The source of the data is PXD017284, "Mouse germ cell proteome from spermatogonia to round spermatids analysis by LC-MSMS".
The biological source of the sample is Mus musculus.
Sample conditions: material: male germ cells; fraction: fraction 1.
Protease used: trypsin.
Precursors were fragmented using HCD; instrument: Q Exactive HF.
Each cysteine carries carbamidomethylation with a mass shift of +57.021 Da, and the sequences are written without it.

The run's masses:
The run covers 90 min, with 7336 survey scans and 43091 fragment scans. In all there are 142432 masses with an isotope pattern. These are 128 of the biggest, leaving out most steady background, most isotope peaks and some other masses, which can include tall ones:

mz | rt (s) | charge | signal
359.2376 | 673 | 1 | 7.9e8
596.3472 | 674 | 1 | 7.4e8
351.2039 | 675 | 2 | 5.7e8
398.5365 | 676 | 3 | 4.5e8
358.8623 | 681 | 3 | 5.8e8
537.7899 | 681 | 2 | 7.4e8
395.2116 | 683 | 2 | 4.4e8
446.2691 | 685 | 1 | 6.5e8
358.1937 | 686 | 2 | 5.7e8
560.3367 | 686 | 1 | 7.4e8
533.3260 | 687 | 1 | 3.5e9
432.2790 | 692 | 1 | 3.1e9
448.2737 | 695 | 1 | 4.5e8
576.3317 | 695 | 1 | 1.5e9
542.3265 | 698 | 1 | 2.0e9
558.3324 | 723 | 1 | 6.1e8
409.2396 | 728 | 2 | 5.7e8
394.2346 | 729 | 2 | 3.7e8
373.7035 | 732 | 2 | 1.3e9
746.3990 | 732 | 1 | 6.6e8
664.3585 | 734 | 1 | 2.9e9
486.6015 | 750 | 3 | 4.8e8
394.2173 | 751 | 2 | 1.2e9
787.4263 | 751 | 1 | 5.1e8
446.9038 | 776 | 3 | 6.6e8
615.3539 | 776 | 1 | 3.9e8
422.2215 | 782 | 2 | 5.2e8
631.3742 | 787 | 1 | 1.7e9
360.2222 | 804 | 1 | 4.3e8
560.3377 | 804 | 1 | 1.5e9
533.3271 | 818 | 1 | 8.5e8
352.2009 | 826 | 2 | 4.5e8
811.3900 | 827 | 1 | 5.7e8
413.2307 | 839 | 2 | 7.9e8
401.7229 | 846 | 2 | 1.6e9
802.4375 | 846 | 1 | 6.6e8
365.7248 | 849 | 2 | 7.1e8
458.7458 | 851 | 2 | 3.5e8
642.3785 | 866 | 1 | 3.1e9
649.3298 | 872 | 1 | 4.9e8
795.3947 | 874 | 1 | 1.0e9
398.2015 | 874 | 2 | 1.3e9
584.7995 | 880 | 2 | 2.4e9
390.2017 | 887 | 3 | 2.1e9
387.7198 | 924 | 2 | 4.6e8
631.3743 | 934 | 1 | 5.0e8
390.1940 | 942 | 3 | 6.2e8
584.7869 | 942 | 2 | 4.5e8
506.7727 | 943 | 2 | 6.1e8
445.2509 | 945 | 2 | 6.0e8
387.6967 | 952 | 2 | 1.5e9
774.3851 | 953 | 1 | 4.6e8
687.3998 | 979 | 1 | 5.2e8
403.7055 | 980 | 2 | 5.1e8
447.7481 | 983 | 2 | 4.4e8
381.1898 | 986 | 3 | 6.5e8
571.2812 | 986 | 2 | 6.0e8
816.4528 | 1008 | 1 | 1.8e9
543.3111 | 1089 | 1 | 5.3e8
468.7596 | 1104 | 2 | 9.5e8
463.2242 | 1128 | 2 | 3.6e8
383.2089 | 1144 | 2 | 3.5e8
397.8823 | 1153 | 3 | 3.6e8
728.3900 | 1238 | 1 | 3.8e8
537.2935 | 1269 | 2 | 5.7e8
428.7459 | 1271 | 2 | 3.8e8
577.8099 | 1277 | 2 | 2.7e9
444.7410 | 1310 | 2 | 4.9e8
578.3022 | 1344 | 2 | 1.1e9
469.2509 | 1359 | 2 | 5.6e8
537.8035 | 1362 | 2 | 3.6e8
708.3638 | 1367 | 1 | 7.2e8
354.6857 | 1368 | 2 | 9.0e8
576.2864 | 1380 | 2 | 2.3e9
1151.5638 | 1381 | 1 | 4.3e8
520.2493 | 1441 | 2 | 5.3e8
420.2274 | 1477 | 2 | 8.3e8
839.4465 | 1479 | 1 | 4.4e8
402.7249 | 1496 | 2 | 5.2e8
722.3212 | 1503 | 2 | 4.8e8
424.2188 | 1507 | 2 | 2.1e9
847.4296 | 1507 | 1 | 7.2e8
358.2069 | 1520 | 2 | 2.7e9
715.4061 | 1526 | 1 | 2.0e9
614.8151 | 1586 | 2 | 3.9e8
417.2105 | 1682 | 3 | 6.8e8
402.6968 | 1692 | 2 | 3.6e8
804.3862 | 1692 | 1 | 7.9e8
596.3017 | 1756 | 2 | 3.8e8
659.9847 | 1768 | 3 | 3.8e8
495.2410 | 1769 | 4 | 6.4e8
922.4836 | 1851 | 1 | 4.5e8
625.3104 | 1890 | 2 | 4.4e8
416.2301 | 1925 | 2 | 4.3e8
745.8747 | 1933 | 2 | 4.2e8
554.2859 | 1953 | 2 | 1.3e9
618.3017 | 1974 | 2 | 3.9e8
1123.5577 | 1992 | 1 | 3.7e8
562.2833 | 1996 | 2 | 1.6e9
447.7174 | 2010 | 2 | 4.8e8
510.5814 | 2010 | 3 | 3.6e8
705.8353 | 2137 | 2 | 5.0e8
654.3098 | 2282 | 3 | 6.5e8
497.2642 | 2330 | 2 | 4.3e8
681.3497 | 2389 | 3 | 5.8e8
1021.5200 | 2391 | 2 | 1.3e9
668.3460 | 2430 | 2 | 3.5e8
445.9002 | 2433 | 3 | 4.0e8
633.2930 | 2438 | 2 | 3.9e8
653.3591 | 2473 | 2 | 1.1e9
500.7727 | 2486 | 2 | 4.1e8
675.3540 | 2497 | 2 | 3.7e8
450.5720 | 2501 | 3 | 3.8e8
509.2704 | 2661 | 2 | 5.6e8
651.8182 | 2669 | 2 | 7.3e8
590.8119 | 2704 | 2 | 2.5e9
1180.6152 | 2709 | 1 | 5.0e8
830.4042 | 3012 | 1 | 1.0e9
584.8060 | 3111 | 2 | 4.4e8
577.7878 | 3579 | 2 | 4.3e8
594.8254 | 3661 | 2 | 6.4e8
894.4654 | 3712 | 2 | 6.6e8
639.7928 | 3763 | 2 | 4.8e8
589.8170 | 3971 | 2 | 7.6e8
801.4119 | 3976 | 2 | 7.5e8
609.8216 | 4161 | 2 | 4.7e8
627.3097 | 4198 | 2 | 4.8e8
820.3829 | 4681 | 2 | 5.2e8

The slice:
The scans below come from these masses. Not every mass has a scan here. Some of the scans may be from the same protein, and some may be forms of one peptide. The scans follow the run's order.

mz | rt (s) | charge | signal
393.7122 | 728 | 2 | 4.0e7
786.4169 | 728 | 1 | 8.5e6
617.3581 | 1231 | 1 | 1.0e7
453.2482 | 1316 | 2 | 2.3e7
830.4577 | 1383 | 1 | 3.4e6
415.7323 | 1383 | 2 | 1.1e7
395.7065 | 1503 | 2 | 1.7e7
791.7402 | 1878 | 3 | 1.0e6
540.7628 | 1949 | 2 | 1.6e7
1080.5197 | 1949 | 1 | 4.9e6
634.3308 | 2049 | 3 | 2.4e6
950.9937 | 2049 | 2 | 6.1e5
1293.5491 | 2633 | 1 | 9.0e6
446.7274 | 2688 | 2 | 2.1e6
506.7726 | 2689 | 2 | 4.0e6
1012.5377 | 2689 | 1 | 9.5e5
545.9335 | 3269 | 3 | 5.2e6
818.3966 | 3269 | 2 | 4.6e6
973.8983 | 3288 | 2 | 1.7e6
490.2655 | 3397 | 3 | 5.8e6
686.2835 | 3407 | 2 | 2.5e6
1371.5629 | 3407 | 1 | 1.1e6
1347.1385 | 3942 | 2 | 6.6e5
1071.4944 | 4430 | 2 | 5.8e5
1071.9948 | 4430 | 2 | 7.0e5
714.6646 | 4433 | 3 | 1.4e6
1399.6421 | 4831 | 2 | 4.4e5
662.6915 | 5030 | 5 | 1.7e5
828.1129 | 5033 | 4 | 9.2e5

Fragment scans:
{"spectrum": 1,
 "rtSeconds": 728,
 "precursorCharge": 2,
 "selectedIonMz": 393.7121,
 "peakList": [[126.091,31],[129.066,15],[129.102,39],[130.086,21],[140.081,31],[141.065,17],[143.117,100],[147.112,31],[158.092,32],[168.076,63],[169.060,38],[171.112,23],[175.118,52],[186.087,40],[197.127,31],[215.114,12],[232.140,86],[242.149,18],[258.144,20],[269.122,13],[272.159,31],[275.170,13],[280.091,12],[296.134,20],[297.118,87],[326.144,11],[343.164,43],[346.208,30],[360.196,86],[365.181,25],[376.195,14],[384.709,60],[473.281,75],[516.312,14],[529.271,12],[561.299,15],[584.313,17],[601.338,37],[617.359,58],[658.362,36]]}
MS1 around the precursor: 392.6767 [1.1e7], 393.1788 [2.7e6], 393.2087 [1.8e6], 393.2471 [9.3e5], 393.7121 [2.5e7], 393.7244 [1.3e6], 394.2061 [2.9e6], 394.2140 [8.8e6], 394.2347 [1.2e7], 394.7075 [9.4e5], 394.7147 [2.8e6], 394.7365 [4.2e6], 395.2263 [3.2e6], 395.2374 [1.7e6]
Possible sequences:
  QGQLQGR | 99%
Source protein: Testis expressed 13B (Tex13b, Q99MW5)
Labelled peaks:
a2 158.092
b2-H2O 168.076
b2-NH3 169.060
y1 175.118
b2 186.087
y2-NH3 215.114
y2 232.140
internal QL 242.149
b3-H2O 296.134
b3-NH3 297.118
y3 360.196
p-H2O(2+) 384.709
y4 473.281
y5-NH3 584.313
y5 601.338
y6 658.362

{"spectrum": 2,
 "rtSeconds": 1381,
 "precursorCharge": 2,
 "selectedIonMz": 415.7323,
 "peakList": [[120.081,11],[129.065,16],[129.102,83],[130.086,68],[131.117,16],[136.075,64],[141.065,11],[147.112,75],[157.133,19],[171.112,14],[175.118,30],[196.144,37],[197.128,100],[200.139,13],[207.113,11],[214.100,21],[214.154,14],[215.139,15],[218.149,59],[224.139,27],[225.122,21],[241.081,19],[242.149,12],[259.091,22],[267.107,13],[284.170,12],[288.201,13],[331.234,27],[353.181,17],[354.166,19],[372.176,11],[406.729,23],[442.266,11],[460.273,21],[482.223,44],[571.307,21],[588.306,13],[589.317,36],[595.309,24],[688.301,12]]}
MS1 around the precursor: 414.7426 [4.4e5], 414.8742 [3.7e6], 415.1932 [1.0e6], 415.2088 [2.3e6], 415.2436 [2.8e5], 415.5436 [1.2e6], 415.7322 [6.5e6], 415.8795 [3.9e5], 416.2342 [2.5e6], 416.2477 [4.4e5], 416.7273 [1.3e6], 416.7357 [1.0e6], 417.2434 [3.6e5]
Possible sequences:
  QLEELAK | 99%
Source protein: Glutathione synthetase (Gss, P51855)
Labelled peaks:
y1-H2O 129.102
y1-NH3 130.086
y1 147.112
y2-H2O 200.139
a2 214.154
y2 218.149
b2-H2O 224.139
b2-NH3 225.122
internal EE-H2O 241.081
b2 242.149
internal EE 259.091
y3 331.234
b3-H2O 353.181
b3-NH3 354.166
internal LEE 372.176
p-H2O(2+) 406.729
y4-H2O 442.266
y4 460.273
b4-H2O 482.223
y5-H2O 571.307
y5 589.317
b5-H2O 595.309

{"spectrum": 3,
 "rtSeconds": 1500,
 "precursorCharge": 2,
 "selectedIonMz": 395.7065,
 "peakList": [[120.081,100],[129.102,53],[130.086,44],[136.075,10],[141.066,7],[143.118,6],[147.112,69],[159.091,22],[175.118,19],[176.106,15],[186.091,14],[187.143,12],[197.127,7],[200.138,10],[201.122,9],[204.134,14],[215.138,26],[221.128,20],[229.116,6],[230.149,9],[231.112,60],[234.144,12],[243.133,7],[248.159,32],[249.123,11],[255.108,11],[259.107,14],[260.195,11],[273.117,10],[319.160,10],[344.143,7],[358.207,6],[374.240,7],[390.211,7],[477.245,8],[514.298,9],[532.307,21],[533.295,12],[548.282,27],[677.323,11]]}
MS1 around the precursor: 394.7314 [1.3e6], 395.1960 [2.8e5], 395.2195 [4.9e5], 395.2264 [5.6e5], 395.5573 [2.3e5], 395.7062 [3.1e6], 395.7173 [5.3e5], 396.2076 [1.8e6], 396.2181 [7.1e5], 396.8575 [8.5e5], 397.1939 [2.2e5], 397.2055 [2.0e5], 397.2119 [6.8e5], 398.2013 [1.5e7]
Possible sequences:
  LEASGWK | 98%
Source protein: Disks large-associated protein 5 (Dlgap5, Q8K4R9)
Labelled peaks:
y1-H2O 129.102
y1-NH3 130.086
y1 147.112
W immonium 159.091
a2 215.138
b2 243.133
y3 390.211
y4 477.245
y5 548.282
y6 677.323

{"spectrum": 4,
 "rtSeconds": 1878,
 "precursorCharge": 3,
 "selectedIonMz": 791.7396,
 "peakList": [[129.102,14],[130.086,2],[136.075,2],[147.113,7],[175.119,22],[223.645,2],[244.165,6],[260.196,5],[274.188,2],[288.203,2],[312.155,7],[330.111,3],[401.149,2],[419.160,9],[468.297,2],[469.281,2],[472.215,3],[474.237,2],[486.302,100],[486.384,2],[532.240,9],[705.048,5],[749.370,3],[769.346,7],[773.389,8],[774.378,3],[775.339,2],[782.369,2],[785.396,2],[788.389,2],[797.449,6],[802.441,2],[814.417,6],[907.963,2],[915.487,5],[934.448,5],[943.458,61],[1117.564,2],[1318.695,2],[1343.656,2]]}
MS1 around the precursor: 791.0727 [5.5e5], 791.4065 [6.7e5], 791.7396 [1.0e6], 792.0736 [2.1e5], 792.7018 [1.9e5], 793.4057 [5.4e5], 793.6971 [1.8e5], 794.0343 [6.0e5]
Possible sequences:
  EEGRAPEQRPAPNAAPVDPTLR at M+2 | 90%
Source protein: Parafibromin (Cdc73, Q8JZM7)
Labelled peaks:
y1 175.119
y2 288.203
internal PVD 312.155
y4-H2O 468.297
b4 472.215
y4 486.302
y20(3+) 705.048
b7 769.346
p-NH3(3+) 785.396
y7 797.449
b18-H2O(2+) 934.448
b18(2+) 943.458

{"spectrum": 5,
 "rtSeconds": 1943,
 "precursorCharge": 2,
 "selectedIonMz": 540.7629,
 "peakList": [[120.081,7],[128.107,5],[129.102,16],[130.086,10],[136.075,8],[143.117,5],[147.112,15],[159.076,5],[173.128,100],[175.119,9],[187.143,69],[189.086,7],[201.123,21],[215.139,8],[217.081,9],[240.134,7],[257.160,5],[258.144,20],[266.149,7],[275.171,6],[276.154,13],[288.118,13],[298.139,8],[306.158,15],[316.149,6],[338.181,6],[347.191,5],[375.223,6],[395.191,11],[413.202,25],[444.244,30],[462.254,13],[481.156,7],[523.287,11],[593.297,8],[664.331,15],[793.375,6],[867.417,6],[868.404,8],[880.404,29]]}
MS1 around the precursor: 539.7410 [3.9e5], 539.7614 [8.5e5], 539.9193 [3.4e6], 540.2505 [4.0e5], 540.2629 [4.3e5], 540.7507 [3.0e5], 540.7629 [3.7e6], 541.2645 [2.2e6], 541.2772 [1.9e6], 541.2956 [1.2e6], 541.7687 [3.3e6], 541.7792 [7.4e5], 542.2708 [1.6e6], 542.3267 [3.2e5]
Possible sequences:
  SLSEAMSVEK | 99%
Source protein: Parafibromin (Cdc73, Q8JZM7)
Labelled peaks:
y1-H2O 129.102
y1-NH3 130.086
y1 147.112
a2 173.128
internal SE-CO 189.086
b2 201.123
internal SE 217.081
y2-H2O 258.144
y2 276.154
internal SEA 288.118
internal SVE-H2O 298.139
internal SVE 316.149
y3 375.223
y4-H2O 444.244
y4 462.254
y5 593.297
y6 664.331
y7 793.375
y8 880.404

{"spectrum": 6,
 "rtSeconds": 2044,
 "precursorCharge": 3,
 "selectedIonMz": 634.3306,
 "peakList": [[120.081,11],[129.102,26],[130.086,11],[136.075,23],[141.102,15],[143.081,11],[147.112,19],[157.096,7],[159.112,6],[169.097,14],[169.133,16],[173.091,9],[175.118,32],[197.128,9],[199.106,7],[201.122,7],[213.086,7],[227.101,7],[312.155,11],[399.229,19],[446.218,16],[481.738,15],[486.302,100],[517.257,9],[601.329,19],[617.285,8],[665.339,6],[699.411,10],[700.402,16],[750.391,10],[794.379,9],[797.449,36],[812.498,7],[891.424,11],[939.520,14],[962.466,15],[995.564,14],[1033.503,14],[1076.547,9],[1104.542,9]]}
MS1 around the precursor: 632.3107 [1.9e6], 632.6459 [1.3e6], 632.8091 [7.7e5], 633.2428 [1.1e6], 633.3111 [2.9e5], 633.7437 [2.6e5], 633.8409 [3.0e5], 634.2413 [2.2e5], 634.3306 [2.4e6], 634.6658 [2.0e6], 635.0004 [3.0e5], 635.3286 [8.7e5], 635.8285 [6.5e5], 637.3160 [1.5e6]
Possible sequences:
  APEQRPAPN(+0.98)AAPVDPTLR | 98%
Source protein: Parafibromin (Cdc73, Q8JZM7)
Labelled peaks:
a2 141.102
internal AA 143.081
b2 169.097
internal PV-CO 169.133
y1 175.118
internal PV 197.128
internal PT 199.106
internal PN(+0.98) 213.086
internal PE 227.101
internal PVD 312.155
y7(2+) 399.229
b9(2+) 481.738
y4 486.302
b10(2+) 517.257
y5 601.329
y6 700.402
b7 750.391
y7 797.449
y9 939.520
b9 962.466
b10 1033.503
a11 1076.547
b11 1104.542

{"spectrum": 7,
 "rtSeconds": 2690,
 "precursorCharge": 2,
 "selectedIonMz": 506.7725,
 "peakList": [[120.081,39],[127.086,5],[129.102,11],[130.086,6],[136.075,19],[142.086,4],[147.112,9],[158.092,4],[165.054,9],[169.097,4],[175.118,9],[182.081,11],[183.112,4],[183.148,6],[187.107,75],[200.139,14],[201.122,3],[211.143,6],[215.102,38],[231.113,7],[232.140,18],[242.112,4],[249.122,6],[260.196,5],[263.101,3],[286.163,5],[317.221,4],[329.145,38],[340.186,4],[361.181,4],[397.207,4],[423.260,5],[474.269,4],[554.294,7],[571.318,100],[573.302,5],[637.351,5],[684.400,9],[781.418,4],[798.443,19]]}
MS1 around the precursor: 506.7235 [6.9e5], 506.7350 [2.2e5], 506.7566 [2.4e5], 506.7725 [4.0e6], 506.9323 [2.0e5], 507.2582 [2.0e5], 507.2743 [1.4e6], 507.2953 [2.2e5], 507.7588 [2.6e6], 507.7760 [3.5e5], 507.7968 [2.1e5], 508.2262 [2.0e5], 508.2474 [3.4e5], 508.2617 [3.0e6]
Possible sequences:
  DVNIPLEGR | 99%
Source protein: Disks large-associated protein 5 (Dlgap5, Q8K4R9)
Labelled peaks:
y1-NH3 158.092
y1 175.118
internal IP-CO 183.148
a2 187.107
internal IP 211.143
b2 215.102
y2 232.140
y5(2+) 286.163
b3 329.145
internal PLE 340.186
y3 361.181
internal PLEG 397.207
y4 474.269
y5-NH3 554.294
y5 571.318
y6 684.400
y7 798.443

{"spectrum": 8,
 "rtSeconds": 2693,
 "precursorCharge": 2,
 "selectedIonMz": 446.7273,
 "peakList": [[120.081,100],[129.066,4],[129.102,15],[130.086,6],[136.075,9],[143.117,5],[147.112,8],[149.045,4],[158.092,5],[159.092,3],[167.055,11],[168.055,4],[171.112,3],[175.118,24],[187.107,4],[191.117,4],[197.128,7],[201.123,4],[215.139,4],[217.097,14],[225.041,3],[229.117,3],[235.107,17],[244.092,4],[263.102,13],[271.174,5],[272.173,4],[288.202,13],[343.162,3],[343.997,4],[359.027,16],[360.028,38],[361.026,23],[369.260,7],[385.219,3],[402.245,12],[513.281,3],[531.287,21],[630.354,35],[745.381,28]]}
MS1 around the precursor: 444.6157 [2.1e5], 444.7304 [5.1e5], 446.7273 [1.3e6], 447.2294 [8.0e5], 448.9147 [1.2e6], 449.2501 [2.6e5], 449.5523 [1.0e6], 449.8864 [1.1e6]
Possible sequences:
  FDVENLR | 99%
Source protein: Protein TASOR 2 (Tasor2, Q5DTT3)
Labelled peaks:
F immonium 120.081
y1-NH3 158.092
y1 175.118
internal VE-CO 201.123
internal VE 229.117
a2 235.107
internal EN 244.092
b2 263.102
y2-NH3 271.174
y2 288.202
internal VEN 343.162
y3-NH3 385.219
y3 402.245
y4-H2O 513.281
y4 531.287
y5 630.354
y6 745.381

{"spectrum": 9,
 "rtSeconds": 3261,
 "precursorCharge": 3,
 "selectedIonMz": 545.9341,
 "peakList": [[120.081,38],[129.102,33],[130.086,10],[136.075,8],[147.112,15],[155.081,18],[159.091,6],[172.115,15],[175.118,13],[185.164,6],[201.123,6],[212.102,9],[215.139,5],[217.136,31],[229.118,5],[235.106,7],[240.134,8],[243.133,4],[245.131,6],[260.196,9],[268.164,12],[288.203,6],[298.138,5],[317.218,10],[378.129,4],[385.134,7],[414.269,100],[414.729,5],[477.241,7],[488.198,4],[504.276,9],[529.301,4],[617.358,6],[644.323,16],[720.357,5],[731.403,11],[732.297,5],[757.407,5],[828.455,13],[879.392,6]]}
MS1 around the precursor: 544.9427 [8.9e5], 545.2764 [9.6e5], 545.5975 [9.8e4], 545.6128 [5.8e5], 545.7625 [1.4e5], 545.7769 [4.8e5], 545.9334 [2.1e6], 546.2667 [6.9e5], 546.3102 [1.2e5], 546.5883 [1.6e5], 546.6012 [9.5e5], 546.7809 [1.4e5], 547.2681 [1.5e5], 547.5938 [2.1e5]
Possible sequences:
  MLEKDDFIDDPGLK | 99%
Source protein: DNA-directed RNA polymerase III subunit RPC4 (Polr3d, Q91WD1)
Labelled peaks:
F immonium 120.081
y1-H2O 129.102
y1-NH3 130.086
y1 147.112
internal PG 155.081
internal ID-CO 201.123
internal LE-CO 215.139
a2 217.136
internal ID 229.118
internal LE 243.133
b2 245.131
y2 260.196
internal PGL 268.164
y3 317.218
internal DDF 378.129
internal DDPG 385.134
y4 414.269
internal EKDD 488.198
y5 529.301
y6 644.323
y7 757.407
b7 879.392

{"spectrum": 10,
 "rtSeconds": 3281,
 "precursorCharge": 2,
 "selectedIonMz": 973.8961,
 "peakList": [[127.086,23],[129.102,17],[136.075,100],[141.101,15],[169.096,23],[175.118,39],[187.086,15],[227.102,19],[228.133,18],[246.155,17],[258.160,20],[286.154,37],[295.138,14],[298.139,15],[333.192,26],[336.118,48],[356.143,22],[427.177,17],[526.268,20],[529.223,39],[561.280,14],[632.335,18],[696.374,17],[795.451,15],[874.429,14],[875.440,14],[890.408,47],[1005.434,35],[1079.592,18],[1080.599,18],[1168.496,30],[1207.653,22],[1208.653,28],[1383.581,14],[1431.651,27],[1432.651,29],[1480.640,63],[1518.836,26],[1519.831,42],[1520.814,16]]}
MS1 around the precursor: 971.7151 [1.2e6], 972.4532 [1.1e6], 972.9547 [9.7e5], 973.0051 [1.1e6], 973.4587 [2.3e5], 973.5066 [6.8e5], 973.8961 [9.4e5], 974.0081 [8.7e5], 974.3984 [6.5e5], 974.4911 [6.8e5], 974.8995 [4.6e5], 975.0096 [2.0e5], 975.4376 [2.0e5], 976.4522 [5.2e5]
Possible sequences:
  DGYMPSQYN(+0.98)SQNWEAR | 98%
Source protein: Glutathione synthetase (Gss, P51855)
Labelled peaks:
Y immonium 136.075
y1 175.118
y2 246.155
b3 336.118
y4 561.280
y7 890.408
y8 1005.434
y9 1168.496
y11 1383.581
y12 1480.640

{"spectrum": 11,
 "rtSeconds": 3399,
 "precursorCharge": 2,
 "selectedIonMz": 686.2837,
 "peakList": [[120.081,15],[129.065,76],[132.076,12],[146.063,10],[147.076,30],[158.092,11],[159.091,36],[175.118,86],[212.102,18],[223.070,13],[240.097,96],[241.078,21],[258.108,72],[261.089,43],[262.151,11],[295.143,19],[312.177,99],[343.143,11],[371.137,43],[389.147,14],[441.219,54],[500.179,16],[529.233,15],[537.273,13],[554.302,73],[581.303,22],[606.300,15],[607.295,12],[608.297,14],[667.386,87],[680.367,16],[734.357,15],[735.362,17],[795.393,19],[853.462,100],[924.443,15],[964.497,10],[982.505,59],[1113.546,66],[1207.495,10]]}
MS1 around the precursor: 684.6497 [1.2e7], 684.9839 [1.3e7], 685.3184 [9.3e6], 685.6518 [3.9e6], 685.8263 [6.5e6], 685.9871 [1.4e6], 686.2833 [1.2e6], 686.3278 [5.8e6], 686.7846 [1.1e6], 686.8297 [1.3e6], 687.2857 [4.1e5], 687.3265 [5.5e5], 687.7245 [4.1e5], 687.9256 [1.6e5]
Possible sequences:
  (+42.01)-MNCEDVTTGFR | 90%
Source protein: Testis expressed 13B (Tex13b, Q99MW5)
Labelled peaks:
F immonium 120.081
a1 146.063
y1-NH3 158.092
y1 175.118
y5 581.303
y6 680.367
y7 795.393
y8 924.443
Likely co-fragmented peptide: EQMEWLIEHR, charge 2, m/z 685.83; its peaks: b2 258.108, y2 312.177, b3 389.147, y3 441.219, y4 554.302, y5 667.386, y6 853.462, y7 982.505, y8 1113.546

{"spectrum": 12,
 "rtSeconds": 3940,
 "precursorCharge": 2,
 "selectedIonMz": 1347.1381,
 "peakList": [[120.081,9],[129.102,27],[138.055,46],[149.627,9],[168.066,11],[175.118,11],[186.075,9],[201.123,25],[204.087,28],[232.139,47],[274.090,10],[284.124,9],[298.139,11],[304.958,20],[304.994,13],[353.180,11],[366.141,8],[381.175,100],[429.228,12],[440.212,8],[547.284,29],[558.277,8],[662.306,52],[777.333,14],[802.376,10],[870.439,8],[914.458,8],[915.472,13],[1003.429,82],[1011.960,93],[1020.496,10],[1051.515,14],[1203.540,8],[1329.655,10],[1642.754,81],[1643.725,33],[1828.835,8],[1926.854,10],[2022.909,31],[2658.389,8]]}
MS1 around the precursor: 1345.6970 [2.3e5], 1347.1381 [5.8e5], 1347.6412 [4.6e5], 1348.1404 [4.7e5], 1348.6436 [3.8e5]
Possible sequences:
  LLDSLEPPGEPGPSTSIPEN(+0.98)DTVDGR | 90%
Source protein: TFG protein (Tfg, Q9Z1A1)
Labelled peaks:
y1 175.118
internal SL 201.123
y2 232.139
internal PGE 284.124
internal EPPG 381.175
b4 429.228
internal PGPST 440.212
y5 547.284
y6 662.306
y7 777.333
y9 1003.429
y20(2+) 1011.960
b10 1051.515
y11 1203.540
y16 1642.754
y20 2022.909

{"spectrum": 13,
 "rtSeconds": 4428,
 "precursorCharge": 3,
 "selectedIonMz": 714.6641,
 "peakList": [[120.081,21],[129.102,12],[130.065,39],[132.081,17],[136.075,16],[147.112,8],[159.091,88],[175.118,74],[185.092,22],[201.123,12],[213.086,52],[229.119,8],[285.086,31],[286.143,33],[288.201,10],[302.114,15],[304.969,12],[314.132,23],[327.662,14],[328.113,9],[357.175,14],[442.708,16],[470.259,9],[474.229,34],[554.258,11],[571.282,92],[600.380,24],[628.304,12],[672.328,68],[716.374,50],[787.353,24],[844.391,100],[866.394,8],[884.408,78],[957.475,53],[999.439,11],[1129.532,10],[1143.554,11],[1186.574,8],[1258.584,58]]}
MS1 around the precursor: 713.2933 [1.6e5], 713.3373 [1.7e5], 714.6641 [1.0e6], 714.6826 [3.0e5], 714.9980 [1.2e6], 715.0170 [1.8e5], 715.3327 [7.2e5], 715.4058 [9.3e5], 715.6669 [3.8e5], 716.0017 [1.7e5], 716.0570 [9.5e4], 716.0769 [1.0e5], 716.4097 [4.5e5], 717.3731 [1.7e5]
Possible sequences:
  TGIRDWDLWDPDTPPSDR | 99%
Source protein: L-fucose kinase (Fcsk, Q7TMC8)
Labelled peaks:
W immonium 159.091
y1 175.118
internal PS 185.092
internal DL-CO 201.123
internal DP 213.086
internal DL 229.119
y5(2+) 286.143
internal DW 302.114
internal PDT 314.132
y6-H2O(2+) 327.662
internal DPD 328.113
y8(2+) 442.708
y4 474.229
y5-NH3 554.258
y5 571.282
y6 672.328
y7 787.353
b7 844.391
y8-H2O 866.394
y8 884.408
b8 957.475
y9 999.439
b9 1143.554
b10 1258.584

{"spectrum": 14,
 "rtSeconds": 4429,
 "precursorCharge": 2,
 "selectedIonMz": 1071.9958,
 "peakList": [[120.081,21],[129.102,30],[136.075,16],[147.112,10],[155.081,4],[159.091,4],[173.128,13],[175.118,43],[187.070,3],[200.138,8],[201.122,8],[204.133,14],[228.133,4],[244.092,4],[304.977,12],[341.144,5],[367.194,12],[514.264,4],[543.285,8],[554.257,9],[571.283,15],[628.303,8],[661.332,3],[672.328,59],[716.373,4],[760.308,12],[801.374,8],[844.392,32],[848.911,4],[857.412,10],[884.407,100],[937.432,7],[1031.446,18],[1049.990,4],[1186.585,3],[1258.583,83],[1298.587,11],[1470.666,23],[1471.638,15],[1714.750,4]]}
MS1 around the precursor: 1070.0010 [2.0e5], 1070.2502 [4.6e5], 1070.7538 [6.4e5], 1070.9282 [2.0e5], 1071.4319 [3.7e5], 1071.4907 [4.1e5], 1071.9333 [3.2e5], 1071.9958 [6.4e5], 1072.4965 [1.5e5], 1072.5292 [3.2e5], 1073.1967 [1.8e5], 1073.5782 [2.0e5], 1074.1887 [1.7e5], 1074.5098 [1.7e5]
Possible sequences:
  TGIRDWDLWDPDTPPSDR at M+1 | 90%
Source protein: L-fucose kinase (Fcsk, Q7TMC8)
Labelled peaks:
W immonium 159.091
y1 175.118
b5 543.285
y5-NH3 554.257
y5 571.283
y6 672.328
b7 844.392
y8 884.407
b10 1258.583
y11 1298.587
b12 1470.666
y14 1714.750

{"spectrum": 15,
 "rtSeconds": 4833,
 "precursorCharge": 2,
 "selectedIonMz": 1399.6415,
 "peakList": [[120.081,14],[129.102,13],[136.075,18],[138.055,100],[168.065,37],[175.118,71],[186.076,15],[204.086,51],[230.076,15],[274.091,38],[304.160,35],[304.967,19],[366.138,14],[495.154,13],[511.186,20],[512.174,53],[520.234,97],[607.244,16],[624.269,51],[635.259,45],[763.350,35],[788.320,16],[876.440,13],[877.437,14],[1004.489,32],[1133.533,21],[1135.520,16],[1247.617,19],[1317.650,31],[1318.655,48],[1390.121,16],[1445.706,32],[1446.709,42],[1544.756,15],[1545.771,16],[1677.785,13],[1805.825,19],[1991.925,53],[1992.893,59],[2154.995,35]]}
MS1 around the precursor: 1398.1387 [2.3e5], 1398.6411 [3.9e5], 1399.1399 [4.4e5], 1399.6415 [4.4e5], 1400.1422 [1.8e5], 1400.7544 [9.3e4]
Possible sequences:
  EGGGNNLYGEEMVQ(+0.98)ALEQLKDSEER at M+2 | 75%
  EGGGNNLYGEEMVQALEQLKDSEER at M+3 | 15%
Source protein: Glutathione synthetase (Gss, P51855)
Labelled peaks under the best match:
Y immonium 136.075
y1 175.118
y2 304.160
b6-H2O 511.186
b6-NH3 512.174
y4 520.234
b7-H2O 624.269
y5 635.259
y6 763.350
b8-NH3 788.320
y7 876.440
y7 isotope 877.437
y8 1004.489
y9 1133.533
y11 1317.650
y11 isotope 1318.655
p-NH3(2+) 1390.121
y12 1446.709
y13 1545.771
y15 1805.825
y17 1991.925
y18 2154.995

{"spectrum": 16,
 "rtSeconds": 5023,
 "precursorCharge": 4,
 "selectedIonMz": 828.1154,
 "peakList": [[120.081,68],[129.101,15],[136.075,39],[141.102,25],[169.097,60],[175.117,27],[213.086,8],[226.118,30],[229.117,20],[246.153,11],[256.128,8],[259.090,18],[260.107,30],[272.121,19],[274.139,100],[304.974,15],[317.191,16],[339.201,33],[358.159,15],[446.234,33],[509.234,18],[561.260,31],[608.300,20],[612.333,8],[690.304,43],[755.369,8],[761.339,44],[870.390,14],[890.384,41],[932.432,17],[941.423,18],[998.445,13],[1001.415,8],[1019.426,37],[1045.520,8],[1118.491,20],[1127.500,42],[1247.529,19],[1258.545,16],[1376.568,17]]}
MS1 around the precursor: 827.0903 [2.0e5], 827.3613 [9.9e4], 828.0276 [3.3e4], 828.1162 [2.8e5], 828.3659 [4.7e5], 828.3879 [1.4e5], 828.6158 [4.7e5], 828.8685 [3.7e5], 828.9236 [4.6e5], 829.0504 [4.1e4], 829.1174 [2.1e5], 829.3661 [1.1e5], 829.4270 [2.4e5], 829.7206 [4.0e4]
Possible sequences:
  LEHEVFDAGEMFGIMQVEEVEEAEDEAAR | 99%
Source protein: Tubulin--tyrosine ligase-like protein 12 (Ttll12, Q3UDE2)
Labelled peaks:
F immonium 120.081
y1 175.117
internal EV 229.117
y2 246.153
internal EE 259.090
internal MQ 260.107
internal EAA 272.121
y3 317.191
internal VEE 358.159
y4 446.234
b4 509.234
y5 561.260
b5 608.300
y6 690.304
b6 755.369
y7 761.339
b7 870.390
y8 890.384
b8 941.423
b9 998.445
y9-H2O 1001.415
y9 1019.426
y10 1118.491
b10 1127.500
y11 1247.529
b11 1258.545
y12 1376.568

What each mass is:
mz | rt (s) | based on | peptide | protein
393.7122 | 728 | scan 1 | QGQLQGR | Tex13b
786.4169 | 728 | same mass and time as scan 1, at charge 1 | QGQLQGR | Tex13b
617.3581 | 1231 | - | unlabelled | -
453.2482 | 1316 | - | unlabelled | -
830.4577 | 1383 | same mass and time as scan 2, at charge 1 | QLEELAK | Gss
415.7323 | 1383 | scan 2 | QLEELAK | Gss
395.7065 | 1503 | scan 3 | LEASGWK | Dlgap5
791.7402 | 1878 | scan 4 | EEGRAPEQRPAPNAAPVDPTLR at M+2 | Cdc73
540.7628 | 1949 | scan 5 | SLSEAMSVEK | Cdc73
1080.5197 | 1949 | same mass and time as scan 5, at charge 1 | SLSEAMSVEK | Cdc73
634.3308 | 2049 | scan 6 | APEQRPAPN(+0.98)AAPVDPTLR | Cdc73
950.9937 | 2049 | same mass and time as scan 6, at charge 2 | APEQRPAPN(+0.98)AAPVDPTLR | Cdc73
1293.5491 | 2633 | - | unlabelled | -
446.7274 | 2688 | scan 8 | FDVENLR | Tasor2
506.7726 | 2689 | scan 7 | DVNIPLEGR | Dlgap5
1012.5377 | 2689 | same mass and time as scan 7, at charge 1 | DVNIPLEGR | Dlgap5
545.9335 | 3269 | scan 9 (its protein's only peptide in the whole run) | MLEKDDFIDDPGLK | Polr3d (rests on one peptide)
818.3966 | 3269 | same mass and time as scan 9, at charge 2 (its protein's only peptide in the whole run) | MLEKDDFIDDPGLK | Polr3d (rests on one peptide)
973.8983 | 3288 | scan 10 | DGYMPSQYN(+0.98)SQNWEAR | Gss
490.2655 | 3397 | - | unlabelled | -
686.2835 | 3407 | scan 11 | (+42.01)-MNCEDVTTGFR | Tex13b
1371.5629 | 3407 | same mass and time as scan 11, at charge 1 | (+42.01)-MNCEDVTTGFR | Tex13b
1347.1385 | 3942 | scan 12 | LLDSLEPPGEPGPSTSIPEN(+0.98)DTVDGR | Tfg
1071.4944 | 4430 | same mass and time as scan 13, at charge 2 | TGIRDWDLWDPDTPPSDR | Fcsk
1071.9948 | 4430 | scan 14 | TGIRDWDLWDPDTPPSDR at M+1 | Fcsk
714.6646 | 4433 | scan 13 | TGIRDWDLWDPDTPPSDR | Fcsk
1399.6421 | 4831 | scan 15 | EGGGNNLYGEEMVQ(+0.98)ALEQLKDSEER at M+2 (uncertain) | Gss
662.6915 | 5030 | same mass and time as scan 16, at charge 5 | LEHEVFDAGEMFGIMQVEEVEEAEDEAAR | Ttll12
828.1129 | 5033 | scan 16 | LEHEVFDAGEMFGIMQVEEVEEAEDEAAR | Ttll12

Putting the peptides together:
- Scans 1 and 11: 2 peptides of Testis expressed 13B (Tex13b, Q99MW5). These scans cover residues 1-11 and 80-86 of its 186 residues.
- Scans 2, 10 and 15: 3 peptides of Glutathione synthetase (Gss, P51855). These scans cover residues 14-20, 268-283 and 368-392 of its 474 residues.
- Scans 3 and 7: 2 peptides of Disks large-associated protein 5 (Dlgap5, Q8K4R9). These scans cover residues 49-57 and 514-520 of its 808 residues.
- Scans 4, 5 and 6: 3 peptides of Parafibromin (Cdc73, Q8JZM7). These scans cover residues 172-181 and 260-281 of its 531 residues.